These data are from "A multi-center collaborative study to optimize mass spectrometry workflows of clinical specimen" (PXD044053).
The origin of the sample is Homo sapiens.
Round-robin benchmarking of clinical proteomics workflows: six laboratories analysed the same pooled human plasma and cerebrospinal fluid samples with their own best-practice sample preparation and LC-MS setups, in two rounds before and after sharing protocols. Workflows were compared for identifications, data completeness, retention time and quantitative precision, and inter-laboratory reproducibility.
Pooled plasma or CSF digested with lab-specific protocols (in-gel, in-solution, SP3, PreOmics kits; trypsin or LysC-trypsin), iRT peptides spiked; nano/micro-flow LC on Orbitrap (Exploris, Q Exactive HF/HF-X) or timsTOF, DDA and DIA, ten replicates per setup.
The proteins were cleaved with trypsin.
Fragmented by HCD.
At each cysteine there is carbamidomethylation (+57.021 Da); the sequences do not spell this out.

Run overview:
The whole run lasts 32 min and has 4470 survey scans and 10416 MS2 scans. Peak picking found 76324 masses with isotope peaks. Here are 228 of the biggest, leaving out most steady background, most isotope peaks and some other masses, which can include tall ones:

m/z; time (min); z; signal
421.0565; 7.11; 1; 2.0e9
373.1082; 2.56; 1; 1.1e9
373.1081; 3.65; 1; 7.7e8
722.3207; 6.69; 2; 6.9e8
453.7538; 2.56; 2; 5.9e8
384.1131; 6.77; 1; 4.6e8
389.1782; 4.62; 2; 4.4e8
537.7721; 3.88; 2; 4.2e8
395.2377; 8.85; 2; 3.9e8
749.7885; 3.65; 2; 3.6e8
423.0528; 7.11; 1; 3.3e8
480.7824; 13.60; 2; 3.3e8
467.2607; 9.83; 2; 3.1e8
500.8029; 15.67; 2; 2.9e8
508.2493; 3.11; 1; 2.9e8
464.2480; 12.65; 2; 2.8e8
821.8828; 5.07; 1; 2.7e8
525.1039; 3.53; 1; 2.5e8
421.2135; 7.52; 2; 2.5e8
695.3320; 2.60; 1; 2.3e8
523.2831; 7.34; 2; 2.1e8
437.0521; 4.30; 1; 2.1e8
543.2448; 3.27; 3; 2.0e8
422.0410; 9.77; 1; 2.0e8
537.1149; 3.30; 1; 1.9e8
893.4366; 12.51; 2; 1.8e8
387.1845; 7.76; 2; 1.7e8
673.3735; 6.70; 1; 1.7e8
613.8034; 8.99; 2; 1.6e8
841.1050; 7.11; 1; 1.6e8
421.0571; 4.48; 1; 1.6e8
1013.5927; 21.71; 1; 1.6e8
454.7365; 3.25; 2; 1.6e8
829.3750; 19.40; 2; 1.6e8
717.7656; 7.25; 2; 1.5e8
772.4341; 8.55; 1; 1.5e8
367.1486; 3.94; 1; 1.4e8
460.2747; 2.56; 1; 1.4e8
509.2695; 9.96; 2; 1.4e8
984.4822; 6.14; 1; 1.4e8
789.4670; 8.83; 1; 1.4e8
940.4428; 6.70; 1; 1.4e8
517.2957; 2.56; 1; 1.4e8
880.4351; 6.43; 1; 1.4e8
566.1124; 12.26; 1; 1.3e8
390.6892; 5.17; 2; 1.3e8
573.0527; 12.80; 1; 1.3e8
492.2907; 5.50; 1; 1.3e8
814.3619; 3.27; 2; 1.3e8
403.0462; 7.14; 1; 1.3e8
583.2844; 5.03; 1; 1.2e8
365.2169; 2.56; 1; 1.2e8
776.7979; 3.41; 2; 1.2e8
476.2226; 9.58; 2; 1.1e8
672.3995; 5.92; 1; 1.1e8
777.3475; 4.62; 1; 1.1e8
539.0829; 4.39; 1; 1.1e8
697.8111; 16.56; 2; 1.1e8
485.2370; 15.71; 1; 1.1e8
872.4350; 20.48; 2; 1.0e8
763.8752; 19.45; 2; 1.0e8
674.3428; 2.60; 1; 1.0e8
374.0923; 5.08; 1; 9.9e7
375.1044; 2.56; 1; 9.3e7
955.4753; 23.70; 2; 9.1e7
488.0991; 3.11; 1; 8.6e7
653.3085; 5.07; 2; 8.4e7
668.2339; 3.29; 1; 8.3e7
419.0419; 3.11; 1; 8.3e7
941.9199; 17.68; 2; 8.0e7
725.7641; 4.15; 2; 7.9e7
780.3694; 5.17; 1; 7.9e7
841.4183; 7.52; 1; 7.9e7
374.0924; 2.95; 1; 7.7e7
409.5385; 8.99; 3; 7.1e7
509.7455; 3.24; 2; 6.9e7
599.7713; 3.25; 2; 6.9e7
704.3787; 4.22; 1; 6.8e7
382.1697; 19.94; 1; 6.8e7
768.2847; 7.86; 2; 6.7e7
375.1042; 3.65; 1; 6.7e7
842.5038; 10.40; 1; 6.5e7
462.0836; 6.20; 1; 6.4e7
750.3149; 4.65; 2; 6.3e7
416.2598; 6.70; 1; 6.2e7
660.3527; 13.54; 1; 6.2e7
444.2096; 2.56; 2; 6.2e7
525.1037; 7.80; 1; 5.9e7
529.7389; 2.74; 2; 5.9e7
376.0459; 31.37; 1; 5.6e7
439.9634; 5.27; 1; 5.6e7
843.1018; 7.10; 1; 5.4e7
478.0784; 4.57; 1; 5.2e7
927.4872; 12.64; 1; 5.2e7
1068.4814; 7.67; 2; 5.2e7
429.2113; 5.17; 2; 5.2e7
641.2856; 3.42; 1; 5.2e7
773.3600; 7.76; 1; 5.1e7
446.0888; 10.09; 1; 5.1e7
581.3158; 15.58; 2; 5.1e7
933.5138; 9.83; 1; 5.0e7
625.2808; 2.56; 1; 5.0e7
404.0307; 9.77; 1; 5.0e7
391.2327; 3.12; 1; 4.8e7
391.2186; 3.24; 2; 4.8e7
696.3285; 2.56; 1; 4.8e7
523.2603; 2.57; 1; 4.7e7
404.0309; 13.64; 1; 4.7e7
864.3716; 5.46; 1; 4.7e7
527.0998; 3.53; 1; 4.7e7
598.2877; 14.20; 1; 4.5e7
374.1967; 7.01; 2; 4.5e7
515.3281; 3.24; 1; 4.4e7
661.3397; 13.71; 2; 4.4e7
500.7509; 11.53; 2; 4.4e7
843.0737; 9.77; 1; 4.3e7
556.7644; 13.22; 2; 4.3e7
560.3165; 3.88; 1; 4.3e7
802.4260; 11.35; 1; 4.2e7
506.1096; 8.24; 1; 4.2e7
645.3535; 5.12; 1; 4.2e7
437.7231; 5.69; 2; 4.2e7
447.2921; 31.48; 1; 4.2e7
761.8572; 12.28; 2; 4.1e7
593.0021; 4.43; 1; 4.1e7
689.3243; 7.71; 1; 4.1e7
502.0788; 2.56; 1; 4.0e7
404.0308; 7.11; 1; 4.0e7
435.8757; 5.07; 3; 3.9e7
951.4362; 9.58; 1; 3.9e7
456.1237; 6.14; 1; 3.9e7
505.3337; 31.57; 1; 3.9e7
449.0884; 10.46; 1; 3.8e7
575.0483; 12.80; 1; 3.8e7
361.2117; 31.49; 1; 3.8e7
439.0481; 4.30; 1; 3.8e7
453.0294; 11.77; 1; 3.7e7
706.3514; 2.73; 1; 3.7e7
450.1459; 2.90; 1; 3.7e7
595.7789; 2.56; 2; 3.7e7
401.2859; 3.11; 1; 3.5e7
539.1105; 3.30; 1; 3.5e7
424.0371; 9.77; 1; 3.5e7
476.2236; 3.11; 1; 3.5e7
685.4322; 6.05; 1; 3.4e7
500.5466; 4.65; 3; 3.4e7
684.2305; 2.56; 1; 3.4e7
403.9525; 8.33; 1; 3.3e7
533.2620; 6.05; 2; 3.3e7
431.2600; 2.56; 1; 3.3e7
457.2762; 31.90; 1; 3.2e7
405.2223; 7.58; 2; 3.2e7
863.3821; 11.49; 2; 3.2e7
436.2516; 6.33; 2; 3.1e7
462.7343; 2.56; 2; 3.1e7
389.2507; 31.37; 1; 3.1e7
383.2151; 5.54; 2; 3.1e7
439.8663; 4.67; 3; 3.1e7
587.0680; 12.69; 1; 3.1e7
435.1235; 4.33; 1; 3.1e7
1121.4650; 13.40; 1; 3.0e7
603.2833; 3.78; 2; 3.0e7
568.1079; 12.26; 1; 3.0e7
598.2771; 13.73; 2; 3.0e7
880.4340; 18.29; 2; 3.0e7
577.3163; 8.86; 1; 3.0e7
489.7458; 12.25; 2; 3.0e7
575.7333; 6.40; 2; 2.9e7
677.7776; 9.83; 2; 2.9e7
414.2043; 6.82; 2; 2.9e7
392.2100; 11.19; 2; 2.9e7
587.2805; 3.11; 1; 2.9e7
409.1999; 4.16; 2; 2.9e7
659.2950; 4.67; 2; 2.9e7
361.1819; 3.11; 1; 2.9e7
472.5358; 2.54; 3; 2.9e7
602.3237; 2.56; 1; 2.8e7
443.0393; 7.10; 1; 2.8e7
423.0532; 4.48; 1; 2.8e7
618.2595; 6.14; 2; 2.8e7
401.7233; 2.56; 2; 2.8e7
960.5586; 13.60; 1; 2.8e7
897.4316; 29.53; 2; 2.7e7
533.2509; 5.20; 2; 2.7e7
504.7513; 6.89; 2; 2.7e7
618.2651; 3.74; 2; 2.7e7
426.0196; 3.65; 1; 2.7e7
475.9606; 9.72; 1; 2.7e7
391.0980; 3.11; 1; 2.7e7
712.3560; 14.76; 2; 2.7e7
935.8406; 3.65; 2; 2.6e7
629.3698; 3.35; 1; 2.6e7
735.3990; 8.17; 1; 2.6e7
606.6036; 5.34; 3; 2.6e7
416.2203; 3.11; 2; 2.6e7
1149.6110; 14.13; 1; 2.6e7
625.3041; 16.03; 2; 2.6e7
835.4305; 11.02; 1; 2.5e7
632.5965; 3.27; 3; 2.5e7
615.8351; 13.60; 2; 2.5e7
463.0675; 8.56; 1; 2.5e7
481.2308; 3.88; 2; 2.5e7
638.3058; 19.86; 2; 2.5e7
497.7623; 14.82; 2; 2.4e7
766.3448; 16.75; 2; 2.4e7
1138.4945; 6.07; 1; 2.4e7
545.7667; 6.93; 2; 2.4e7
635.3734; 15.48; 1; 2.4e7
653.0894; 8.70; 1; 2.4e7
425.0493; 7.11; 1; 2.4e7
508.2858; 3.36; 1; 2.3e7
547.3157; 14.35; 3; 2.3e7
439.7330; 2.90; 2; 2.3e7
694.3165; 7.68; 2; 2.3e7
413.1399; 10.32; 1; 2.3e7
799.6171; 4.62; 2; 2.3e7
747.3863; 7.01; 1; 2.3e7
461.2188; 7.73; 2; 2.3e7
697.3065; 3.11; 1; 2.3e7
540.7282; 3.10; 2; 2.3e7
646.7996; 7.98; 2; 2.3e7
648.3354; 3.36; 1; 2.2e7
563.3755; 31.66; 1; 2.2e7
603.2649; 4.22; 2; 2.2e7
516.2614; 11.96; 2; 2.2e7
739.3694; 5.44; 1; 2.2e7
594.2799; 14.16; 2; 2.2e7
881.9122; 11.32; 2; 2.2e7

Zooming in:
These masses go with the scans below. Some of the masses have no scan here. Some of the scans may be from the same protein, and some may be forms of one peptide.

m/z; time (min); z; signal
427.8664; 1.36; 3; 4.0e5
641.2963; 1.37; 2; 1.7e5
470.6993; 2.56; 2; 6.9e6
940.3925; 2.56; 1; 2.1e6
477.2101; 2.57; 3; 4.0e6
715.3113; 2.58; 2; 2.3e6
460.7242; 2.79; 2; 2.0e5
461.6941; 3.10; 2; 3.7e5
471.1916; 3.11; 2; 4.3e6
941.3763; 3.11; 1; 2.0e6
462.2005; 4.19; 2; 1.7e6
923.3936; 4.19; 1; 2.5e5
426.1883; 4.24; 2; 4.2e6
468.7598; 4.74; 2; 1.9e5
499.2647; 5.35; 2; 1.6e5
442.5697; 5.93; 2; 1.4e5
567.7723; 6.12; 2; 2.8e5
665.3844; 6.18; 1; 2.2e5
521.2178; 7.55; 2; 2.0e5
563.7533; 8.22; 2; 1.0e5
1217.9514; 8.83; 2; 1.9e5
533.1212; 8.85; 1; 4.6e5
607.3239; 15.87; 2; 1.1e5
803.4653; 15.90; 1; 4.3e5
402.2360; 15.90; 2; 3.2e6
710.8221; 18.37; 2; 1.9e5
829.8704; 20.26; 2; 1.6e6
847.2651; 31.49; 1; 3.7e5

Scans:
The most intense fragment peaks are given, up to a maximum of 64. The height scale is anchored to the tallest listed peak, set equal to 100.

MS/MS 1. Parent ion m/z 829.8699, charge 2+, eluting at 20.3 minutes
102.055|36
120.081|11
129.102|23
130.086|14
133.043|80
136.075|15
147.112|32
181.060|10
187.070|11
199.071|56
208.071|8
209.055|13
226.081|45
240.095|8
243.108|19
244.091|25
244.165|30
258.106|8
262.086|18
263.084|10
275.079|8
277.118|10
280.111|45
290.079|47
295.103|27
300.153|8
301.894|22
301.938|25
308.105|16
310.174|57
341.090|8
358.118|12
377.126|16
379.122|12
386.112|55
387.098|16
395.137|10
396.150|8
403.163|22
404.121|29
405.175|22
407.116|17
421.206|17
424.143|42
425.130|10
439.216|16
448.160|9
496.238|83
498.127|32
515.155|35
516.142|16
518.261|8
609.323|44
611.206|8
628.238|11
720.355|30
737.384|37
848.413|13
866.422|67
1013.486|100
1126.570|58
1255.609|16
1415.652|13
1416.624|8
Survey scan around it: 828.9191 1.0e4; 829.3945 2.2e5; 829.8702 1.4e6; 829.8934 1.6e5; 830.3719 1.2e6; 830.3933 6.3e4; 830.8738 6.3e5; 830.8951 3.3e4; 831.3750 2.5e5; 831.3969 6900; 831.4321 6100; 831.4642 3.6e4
Possible sequences:
1. Q[+0.9840]NCELFEQLGEYK (confidence 60%)
2. QN[+0.9840]CELFEQLGEYK (confidence 35%)
From: Albumin (ALB, P02768)
Peak labels (first sequence): y(8)+ = 1013.486; y(4)+ = 496.238; imm(C(cam)) = 133.043; y(7)+ = 866.422; y(9)+ = 1126.570; y(2)+ = 310.174; b(3)-H2O+ = 386.112; internal CE = 290.079; b(2)-H2O+ = 226.081; y(5)+ = 609.323; y(6)+ = 737.384; a(1)+ = 102.055; b(4)-H2O+ = 515.155; y(1)+ = 147.112; y(6)-NH3+ = 720.355; b(3)+ = 404.121; b(2)+ = 244.091; y(1)-H2O+ = 129.102; internal FEQ = 405.175; internal CEL = 403.163; internal CE-CO = 262.086; y(3)-H2O+ = 421.206; y(10)+ = 1255.609; b(4)-NH3+ = 516.142; b(3)-NH3+ = 387.098; y(3)+ = 439.216; imm(Y) = 136.075; y(1)-NH3+ = 130.086; y(7)-H2O+ = 848.413; y(11)+ = 1415.652; internal GE = 187.070; b(5)-H2O+ = 628.238; imm(F) = 120.081; internal FE = 277.118; internal EQ = 258.106; internal EQ-H2O = 240.095; internal LGE = 300.153; internal NC = 275.079; internal LFEQ = 518.261

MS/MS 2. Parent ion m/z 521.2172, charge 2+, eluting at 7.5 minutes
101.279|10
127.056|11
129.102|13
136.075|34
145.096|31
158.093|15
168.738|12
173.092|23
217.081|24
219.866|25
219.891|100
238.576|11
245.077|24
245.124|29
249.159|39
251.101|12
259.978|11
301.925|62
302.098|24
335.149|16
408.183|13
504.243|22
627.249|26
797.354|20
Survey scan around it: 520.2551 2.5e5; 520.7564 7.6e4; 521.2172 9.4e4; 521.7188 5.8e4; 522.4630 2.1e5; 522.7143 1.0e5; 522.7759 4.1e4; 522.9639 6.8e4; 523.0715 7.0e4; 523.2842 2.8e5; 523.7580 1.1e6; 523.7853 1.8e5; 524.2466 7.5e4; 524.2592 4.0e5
Possible sequences:
1. DEGLYECR (confidence 95%)
From: V-set and transmembrane domain-containing protein 2A (VSTM2A, Q8TAG5)
Peak labels: imm(Y) = 136.075; y(4)+ = 627.249; b(3)+ = 302.098; a(2)+ = 217.081; b(2)+ = 245.077; y(6)+ = 797.354; y(2)+ = 335.149; y(1)-NH3+ = 158.093

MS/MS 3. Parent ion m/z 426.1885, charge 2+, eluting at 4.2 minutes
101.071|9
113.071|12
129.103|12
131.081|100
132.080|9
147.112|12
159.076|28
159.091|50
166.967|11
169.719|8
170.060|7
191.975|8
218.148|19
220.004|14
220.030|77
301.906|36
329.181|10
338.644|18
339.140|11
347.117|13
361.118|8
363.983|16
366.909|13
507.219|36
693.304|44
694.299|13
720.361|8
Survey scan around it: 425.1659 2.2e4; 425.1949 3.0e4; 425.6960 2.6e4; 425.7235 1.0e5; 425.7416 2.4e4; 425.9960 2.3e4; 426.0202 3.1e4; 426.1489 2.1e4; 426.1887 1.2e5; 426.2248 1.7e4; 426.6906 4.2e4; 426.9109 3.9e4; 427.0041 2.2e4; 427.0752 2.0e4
Possible sequences:
1. SAWCEAK (confidence 65%)
From: Neuroblastoma suppressor of tumorigenicity 1 (NBL1, P41271), if the peptide is right
Peak labels: a(2)+ = 131.081; imm(W) = 159.091; y(5)+ = 693.304; y(4)+ = 507.219; b(2)+ = 159.076; y(2)+ = 218.148; y(5)-NH3++ = 338.644; internal WC = 347.117; y(1)+ = 147.112; y(1)-H2O+ = 129.103; y(3)-H2O+ = 329.181; internal CEA = 361.118

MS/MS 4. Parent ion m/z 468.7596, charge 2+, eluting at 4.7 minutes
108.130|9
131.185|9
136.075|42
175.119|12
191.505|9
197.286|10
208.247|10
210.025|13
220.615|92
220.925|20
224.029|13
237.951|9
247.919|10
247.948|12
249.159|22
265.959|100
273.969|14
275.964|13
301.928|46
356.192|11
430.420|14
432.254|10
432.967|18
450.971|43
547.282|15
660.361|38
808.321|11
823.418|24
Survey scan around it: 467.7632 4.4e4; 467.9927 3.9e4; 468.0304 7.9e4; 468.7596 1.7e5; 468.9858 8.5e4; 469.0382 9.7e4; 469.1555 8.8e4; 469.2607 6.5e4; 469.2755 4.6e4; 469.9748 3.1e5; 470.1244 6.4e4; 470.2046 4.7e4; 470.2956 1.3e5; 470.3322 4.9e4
Possible sequences:
1. IYLDEKR (confidence 99%)
From: SPARC-like protein 1 (SPARCL1, Q14515)
Peak labels: imm(Y) = 136.075; y(5)+ = 660.361; y(6)+ = 823.418; a(2)+ = 249.159; y(4)+ = 547.282; y(1)+ = 175.119; y(3)+ = 432.254

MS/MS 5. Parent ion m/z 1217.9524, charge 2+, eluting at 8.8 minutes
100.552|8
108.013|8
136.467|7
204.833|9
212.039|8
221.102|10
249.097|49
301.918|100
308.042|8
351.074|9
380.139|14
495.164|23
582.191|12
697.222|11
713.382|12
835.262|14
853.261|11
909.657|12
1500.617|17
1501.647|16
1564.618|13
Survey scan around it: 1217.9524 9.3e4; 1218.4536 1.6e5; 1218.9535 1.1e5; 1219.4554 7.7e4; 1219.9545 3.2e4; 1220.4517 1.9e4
Possible sequences:
1. [-17.0265]-QHMDSDSSPSSSSTYCNQM[+15.9949]MR (confidence 45%)
2. [-17.0265]-QHMDSDSSPSSSSTYCNQMM[+15.9949]R (confidence 45%)
From: Ribonuclease pancreatic (RNASE1, P07998)
Peak labels (first sequence): b(2)+ = 249.097; b(4)+ = 495.164; y(13)-CH4SO+ = 1500.617; b(3)+ = 380.139; y(13)+ = 1564.618; b(5)+ = 582.191; b(6)+ = 697.222; a(2)+ = 221.102

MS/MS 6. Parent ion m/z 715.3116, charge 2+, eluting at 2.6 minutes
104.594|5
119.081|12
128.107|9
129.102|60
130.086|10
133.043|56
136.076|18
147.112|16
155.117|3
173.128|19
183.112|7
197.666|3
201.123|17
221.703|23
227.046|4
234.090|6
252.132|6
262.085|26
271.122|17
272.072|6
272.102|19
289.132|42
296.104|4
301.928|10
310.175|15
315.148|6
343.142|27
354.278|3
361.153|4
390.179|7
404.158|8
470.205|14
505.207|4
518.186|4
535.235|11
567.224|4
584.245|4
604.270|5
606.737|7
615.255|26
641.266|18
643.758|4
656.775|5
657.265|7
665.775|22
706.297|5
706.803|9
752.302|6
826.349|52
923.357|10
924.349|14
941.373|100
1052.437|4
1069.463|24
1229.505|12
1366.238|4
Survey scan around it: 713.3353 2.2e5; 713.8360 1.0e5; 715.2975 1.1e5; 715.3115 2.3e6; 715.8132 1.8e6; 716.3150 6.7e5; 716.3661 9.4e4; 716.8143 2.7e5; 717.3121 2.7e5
Possible sequences:
1. VTCKN[+0.9840]GQGNCYK (confidence 99%)
From: Ribonuclease pancreatic (RNASE1, P07998)
Peak labels: y(8)+ = 941.373; y(1)-H2O+ = 129.102; imm(C(cam)) = 133.043; y(7)+ = 826.349; internal CK = 289.132; b(3)-H2O+ = 343.142; y(10)++ = 615.255; internal TC = 262.085; y(9)+ = 1069.463; y(11)++ = 665.775; a(2)+ = 173.128; imm(Y) = 136.076; y(5)+ = 641.266; b(2)+ = 201.123; y(1)+ = 147.112; y(2)+ = 310.175; y(3)+ = 470.205; y(8)-NH3+ = 924.349; y(10)+ = 1229.505; y(9)++ = 535.235; y(1)-NH3+ = 130.086; precursor-NH3++ = 706.803; internal CKN[+0.9840] = 404.158; internal TCK = 390.179; b(2)-H2O+ = 183.112; y(10)-NH3++ = 606.737; y(11)-NH3++ = 657.265; internal TC-CO = 234.090; y(6)-NH3+ = 752.302; b(5)+ = 604.270; y(11)-H2O++ = 656.775; precursor-H2O++ = 706.297; y(9)-NH3+ = 1052.437; internal TCKN[+0.9840] = 505.207; y(4)-NH3+ = 567.224; b(3)+ = 361.153; y(4)+ = 584.245

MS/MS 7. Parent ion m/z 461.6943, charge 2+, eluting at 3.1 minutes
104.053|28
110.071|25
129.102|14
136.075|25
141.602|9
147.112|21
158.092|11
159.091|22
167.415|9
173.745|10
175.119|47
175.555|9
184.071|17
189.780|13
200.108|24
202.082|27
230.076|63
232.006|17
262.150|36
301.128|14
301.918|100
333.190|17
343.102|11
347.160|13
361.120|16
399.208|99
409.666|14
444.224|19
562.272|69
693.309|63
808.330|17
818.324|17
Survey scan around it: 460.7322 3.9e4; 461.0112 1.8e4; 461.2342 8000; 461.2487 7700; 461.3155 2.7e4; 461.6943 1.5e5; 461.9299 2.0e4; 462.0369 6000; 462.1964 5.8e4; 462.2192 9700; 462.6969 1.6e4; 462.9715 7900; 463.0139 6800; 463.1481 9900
Possible sequences:
1. NDMYHSR (confidence 99%)
From: Cystatin-C (CST3, P01034)
Peak labels: y(3)+ = 399.208; y(4)+ = 562.272; b(2)+ = 230.076; y(5)+ = 693.309; y(1)+ = 175.119; y(2)+ = 262.150; imm(M) = 104.053; a(2)+ = 202.082; imm(H) = 110.071; imm(Y) = 136.075; y(6)+ = 808.330; b(3)+ = 361.120; internal YH = 301.128; y(5)++ = 347.160; b(3)-H2O+ = 343.102; y(1)-NH3+ = 158.092

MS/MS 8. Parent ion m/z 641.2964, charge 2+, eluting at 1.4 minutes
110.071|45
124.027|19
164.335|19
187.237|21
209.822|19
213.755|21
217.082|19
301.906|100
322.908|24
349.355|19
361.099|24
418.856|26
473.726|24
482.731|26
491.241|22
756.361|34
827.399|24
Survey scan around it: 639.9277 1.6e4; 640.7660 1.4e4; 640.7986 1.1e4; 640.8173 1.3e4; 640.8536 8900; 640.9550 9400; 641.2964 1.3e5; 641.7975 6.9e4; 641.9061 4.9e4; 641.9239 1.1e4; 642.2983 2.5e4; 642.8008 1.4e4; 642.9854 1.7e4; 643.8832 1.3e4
Possible sequences:
1. SETHAAGHSQEK (confidence 90%)
From: Secretogranin-1 (CHGB, P05060)
Peak labels: imm(H) = 110.071; y(7)+ = 756.361; y(9)++ = 482.731; y(8)+ = 827.399; y(9)-H2O++ = 473.726; y(4)+ = 491.241; b(2)+ = 217.082

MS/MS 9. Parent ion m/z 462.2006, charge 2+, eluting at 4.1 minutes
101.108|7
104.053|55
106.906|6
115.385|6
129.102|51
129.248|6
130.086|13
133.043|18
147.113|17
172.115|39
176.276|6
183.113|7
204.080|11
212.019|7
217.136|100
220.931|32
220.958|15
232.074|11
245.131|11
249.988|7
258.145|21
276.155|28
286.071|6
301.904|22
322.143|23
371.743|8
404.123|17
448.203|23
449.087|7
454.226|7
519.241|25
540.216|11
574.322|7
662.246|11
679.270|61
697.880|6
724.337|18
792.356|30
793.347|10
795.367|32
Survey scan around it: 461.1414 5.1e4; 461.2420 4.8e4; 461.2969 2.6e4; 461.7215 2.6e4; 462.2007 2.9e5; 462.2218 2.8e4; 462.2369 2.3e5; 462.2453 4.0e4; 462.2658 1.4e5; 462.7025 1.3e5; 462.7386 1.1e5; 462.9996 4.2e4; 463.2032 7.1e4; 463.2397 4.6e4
Possible sequences:
1. MLCAGDEK (confidence 99%)
From: Kallikrein-6 (KLK6, Q92876)
Peak labels: a(2)+ = 217.136; y(6)+ = 679.270; imm(M) = 104.053; y(1)-H2O+ = 129.102; y(7)+ = 792.356; y(2)+ = 276.155; y(5)+ = 519.241; y(4)+ = 448.203; y(2)-H2O+ = 258.145; imm(C(cam)) = 133.043; y(1)+ = 147.113; internal CAGD = 404.123; y(1)-NH3+ = 130.086; internal CA = 232.074; b(2)+ = 245.131; y(6)-NH3+ = 662.246; internal CA-CO = 204.080; imm(K) = 101.108

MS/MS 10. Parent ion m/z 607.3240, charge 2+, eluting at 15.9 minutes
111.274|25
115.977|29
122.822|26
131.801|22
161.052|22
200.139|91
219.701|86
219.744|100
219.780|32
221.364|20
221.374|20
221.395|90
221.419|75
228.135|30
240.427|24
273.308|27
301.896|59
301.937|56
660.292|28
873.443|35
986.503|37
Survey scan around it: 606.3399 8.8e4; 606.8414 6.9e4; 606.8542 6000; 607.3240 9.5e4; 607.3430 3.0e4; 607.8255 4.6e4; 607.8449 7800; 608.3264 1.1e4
Possible sequences: unidentified

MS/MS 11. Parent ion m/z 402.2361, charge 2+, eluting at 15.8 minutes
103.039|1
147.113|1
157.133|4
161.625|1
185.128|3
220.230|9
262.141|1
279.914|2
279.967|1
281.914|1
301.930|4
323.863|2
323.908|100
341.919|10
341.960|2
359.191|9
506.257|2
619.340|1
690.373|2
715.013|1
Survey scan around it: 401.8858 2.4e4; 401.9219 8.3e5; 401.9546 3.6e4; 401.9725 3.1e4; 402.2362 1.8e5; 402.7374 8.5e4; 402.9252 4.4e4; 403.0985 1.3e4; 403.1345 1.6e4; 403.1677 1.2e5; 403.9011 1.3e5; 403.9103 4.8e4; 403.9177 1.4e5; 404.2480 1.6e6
Possible sequences:
1. LALFPDK (confidence 99%)
From: Neuroblastoma suppressor of tumorigenicity 1 (NBL1, P41271)
Peak labels: y(3)+ = 359.191; a(2)+ = 157.133; b(2)+ = 185.128; y(4)+ = 506.257; y(6)+ = 690.373; y(5)+ = 619.340; y(2)+ = 262.141; y(1)+ = 147.113

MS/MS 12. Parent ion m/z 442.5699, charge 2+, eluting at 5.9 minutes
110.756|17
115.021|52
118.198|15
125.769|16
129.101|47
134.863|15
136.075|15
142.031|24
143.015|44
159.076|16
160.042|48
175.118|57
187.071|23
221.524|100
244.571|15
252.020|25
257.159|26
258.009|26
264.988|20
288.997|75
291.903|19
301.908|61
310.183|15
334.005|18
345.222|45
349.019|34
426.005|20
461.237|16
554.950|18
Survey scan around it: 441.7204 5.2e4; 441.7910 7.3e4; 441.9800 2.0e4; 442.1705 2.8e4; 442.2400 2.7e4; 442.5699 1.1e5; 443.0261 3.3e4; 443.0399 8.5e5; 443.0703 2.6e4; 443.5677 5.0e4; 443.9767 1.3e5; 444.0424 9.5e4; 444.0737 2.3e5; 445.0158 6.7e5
Possible sequences: not identified

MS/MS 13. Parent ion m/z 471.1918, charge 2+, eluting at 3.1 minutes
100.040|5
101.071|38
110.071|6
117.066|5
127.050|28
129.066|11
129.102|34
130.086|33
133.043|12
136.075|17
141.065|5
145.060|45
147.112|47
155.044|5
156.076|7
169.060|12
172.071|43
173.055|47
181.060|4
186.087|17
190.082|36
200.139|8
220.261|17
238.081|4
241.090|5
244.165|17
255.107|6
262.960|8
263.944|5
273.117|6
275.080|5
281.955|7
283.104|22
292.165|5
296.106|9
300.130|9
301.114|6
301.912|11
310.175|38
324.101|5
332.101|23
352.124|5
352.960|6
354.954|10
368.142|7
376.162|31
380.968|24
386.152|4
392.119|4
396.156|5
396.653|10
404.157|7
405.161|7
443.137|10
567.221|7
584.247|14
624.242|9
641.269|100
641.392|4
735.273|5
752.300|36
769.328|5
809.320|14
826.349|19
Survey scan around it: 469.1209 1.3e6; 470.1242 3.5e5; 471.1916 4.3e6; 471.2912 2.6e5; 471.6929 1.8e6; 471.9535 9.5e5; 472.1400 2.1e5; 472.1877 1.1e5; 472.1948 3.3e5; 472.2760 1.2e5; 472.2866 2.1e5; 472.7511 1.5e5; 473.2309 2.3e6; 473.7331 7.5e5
Compared with scan 6, this peptide measures about 488.24 Da lighter. Shared peaks include that scan's y(1)+, y(2)+, y(4)+, y(5)+ and y(7)+.
Possible sequences:
1. N[+0.9840]GQGNCYK (confidence 99%)
From: Ribonuclease pancreatic (RNASE1, P07998)
Peak labels: y(5)+ = 641.269; b(2)+ = 173.055; y(1)+ = 147.112; a(2)+ = 145.060; internal GN = 172.071; y(2)+ = 310.175; imm(Q) = 101.071; y(6)-NH3+ = 752.300; y(1)-H2O+ = 129.102; y(1)-NH3+ = 130.086; internal GNC = 332.101; b(3)-H2O+ = 283.104; y(7)+ = 826.349; imm(Y) = 136.075; internal GQ = 186.087; y(4)+ = 584.247; y(7)-NH3+ = 809.320; imm(C(cam)) = 133.043; y(5)-NH3+ = 624.242; internal CY-CO = 296.106; internal QGN = 300.130; y(4)-NH3+ = 567.221; y(7)-NH3++ = 405.161; a(3)+ = 273.117; b(3)+ = 301.114; y(6)+ = 769.328; internal NC = 275.080; internal CY = 324.101; y(2)-H2O+ = 292.165; b(2)-H2O+ = 155.044

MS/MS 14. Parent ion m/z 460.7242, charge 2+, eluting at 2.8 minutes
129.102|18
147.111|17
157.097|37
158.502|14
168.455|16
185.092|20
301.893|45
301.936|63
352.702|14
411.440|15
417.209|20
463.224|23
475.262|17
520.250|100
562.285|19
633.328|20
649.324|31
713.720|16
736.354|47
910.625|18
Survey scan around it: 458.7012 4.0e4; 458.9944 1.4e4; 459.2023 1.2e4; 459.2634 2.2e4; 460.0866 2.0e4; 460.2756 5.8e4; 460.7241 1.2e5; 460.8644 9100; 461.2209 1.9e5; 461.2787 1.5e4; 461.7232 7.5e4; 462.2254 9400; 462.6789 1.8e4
Possible sequences:
1. SPSSSSVGGR (confidence 99%)
From: Neuroendocrine convertase 1 (PCSK1, P29120)
Peak labels: y(8)+ = 736.354; a(2)+ = 157.097; y(7)+ = 649.324; y(9)++ = 417.209; b(2)+ = 185.092; y(6)+ = 562.285; y(5)+ = 475.262

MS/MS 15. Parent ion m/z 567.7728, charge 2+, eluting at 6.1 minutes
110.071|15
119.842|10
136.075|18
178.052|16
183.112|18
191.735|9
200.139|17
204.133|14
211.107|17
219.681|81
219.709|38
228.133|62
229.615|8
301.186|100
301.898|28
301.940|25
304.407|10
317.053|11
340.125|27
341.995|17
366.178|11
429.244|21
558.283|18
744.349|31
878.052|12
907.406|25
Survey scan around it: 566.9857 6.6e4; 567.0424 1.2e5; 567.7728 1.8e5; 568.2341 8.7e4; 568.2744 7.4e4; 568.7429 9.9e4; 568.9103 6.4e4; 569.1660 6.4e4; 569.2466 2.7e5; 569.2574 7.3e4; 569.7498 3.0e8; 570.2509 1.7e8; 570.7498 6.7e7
Possible sequences:
1. LNYGEEGAPGK (confidence 99%)
From: Secretogranin-1 (CHGB, P05060)
Peak labels: y(3)+ = 301.186; b(2)+ = 228.133; y(8)+ = 744.349; y(9)+ = 907.406; y(5)+ = 429.244; imm(Y) = 136.075; y(6)+ = 558.283; a(2)+ = 200.139; b(2)-NH3+ = 211.107; y(2)+ = 204.133

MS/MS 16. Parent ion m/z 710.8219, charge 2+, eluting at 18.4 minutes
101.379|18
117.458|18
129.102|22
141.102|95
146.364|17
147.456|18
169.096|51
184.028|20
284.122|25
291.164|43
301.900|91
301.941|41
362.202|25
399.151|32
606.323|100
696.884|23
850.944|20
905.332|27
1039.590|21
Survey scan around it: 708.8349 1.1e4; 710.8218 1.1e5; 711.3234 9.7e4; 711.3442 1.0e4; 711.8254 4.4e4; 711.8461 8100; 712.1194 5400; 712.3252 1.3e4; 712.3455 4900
Possible sequences:
1. [+26.0157]-AADDTWEPFASGK (confidence 85%)
From: Transthyretin (TTR, P02766)
Peak labels: y(6)+ = 606.323; a(2)+ = 141.102; b(2)+ = 169.096; y(3)+ = 291.164; b(4)+ = 399.151; y(4)+ = 362.202; b(3)+ = 284.122; y(1)-H2O+ = 129.102

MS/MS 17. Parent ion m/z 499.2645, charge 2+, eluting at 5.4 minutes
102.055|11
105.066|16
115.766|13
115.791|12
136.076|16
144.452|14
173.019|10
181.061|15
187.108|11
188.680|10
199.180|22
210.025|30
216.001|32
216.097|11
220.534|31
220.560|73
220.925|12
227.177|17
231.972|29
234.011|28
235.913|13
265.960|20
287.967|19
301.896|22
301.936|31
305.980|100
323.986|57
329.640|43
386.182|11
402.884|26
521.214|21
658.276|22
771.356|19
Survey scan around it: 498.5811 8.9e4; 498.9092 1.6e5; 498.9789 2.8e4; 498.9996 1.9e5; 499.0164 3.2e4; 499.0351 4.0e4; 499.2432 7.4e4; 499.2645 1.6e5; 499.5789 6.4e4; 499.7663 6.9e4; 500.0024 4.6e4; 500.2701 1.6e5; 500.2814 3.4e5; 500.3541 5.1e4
Possible sequences:
1. LLLHCEGR (confidence 60%)
From: Cell adhesion molecule 3 (CADM3, Q8N126), if the peptide is right
Peak labels: y(5)++ = 329.640; y(5)+ = 658.276; a(2)+ = 199.180; y(4)+ = 521.214; y(6)+ = 771.356; b(2)+ = 227.177; imm(E) = 102.055; y(6)++ = 386.182

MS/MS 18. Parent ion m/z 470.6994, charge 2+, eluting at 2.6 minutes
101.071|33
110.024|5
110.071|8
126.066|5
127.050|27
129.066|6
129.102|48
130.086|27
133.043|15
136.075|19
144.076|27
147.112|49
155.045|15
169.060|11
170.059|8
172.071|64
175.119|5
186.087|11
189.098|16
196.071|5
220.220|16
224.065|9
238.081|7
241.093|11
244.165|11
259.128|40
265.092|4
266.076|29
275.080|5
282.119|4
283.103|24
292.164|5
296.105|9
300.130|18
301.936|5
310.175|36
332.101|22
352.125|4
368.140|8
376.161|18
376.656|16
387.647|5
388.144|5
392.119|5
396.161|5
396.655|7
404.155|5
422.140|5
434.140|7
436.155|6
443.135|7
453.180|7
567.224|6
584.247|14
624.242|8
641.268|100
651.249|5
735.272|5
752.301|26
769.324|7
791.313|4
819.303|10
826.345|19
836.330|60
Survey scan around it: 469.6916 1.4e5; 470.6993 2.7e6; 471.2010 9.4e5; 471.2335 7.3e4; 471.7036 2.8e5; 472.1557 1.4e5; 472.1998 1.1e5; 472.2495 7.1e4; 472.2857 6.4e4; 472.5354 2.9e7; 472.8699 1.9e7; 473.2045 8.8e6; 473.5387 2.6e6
Against scan 13, this peptide measures about 0.98 Da lighter. The peaks in common include scan 13's y(1)+, y(2)+, y(4)+, y(5)+, y(6)+ and y(7)+. Shifted by that mass: scan 13's b(2)+ to 172.071, b(3)+ to 300.130.
Possible sequences:
1. NGQGNCYK (confidence 99%)
From: Ribonuclease pancreatic (RNASE1, P07998)
Peak labels: y(5)+ = 641.268; b(2)+ = 172.071; y(1)+ = 147.112; y(1)-H2O+ = 129.102; y(2)+ = 310.175; imm(Q) = 101.071; y(1)-NH3+ = 130.086; a(2)+ = 144.076; y(6)-NH3+ = 752.301; b(3)-NH3+ = 283.103; internal GNC = 332.101; y(7)+ = 826.345; imm(Y) = 136.075; b(3)+ = 300.130; y(6)-NH3++ = 376.656; b(2)-NH3+ = 155.045; imm(C(cam)) = 133.043; y(4)+ = 584.247; internal GQ = 186.087; y(5)-NH3+ = 624.242; y(6)+ = 769.324; b(5)-H2O+ = 453.180; y(4)-NH3+ = 567.224; y(2)-H2O+ = 292.164; internal NC = 275.080; b(3)-H2O+ = 282.119

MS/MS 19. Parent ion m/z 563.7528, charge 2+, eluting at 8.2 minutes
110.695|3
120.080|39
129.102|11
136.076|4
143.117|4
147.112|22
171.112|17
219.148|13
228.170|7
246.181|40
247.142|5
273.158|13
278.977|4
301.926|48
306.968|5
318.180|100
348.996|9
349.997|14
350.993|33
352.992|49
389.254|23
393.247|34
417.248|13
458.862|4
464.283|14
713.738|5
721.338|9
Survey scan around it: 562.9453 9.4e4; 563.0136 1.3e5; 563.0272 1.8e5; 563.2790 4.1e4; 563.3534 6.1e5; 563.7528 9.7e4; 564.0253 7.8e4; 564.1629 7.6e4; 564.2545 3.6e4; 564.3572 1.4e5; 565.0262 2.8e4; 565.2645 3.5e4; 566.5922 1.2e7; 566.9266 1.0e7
Possible sequences: not identified

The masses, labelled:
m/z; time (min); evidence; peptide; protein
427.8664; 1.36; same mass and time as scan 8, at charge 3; SETHAAGHSQEK; CHGB
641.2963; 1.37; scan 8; SETHAAGHSQEK; CHGB
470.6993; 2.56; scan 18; NGQGNCYK; RNASE1
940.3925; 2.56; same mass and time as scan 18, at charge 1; NGQGNCYK; RNASE1
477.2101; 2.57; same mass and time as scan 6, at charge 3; VTCKN[+0.9840]GQGNCYK; RNASE1
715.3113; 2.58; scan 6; VTCKN[+0.9840]GQGNCYK; RNASE1
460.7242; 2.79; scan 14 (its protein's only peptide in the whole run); SPSSSSVGGR; PCSK1 (rests on one peptide)
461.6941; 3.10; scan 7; NDMYHSR; CST3
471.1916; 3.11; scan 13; N[+0.9840]GQGNCYK; RNASE1
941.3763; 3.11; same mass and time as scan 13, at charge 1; N[+0.9840]GQGNCYK; RNASE1
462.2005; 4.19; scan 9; MLCAGDEK; KLK6
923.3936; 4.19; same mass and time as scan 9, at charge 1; MLCAGDEK; KLK6
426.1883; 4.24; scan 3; SAWCEAK (uncertain); NBL1, if the peptide is right
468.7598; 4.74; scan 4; IYLDEKR; SPARCL1
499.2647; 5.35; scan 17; LLLHCEGR (uncertain); CADM3, if the peptide is right
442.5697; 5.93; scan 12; unassigned; -
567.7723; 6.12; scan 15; LNYGEEGAPGK; CHGB
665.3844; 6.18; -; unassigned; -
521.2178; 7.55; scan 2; DEGLYECR; VSTM2A
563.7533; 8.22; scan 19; unassigned; -
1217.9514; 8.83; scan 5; [-17.0265]-QHMDSDSSPSSSSTYCNQM[+15.9949]MR (site uncertain); RNASE1
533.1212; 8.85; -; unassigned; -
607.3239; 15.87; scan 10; unassigned; -
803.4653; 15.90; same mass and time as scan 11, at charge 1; LALFPDK; NBL1
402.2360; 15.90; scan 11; LALFPDK; NBL1
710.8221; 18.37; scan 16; [+26.0157]-AADDTWEPFASGK; TTR
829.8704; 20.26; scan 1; Q[+0.9840]NCELFEQLGEYK (site uncertain); ALB
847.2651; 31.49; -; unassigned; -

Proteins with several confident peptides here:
- Scans 5, 6, 13 and 18: 3 peptides of Ribonuclease pancreatic (RNASE1, P07998). These scans cover residues 39-59 and 91-102 of its 156 residues.
- Scans 8 and 15: 2 peptides of Secretogranin-1 (CHGB, P05060). These scans cover residues 217-228 and 472-482 of its 677 residues.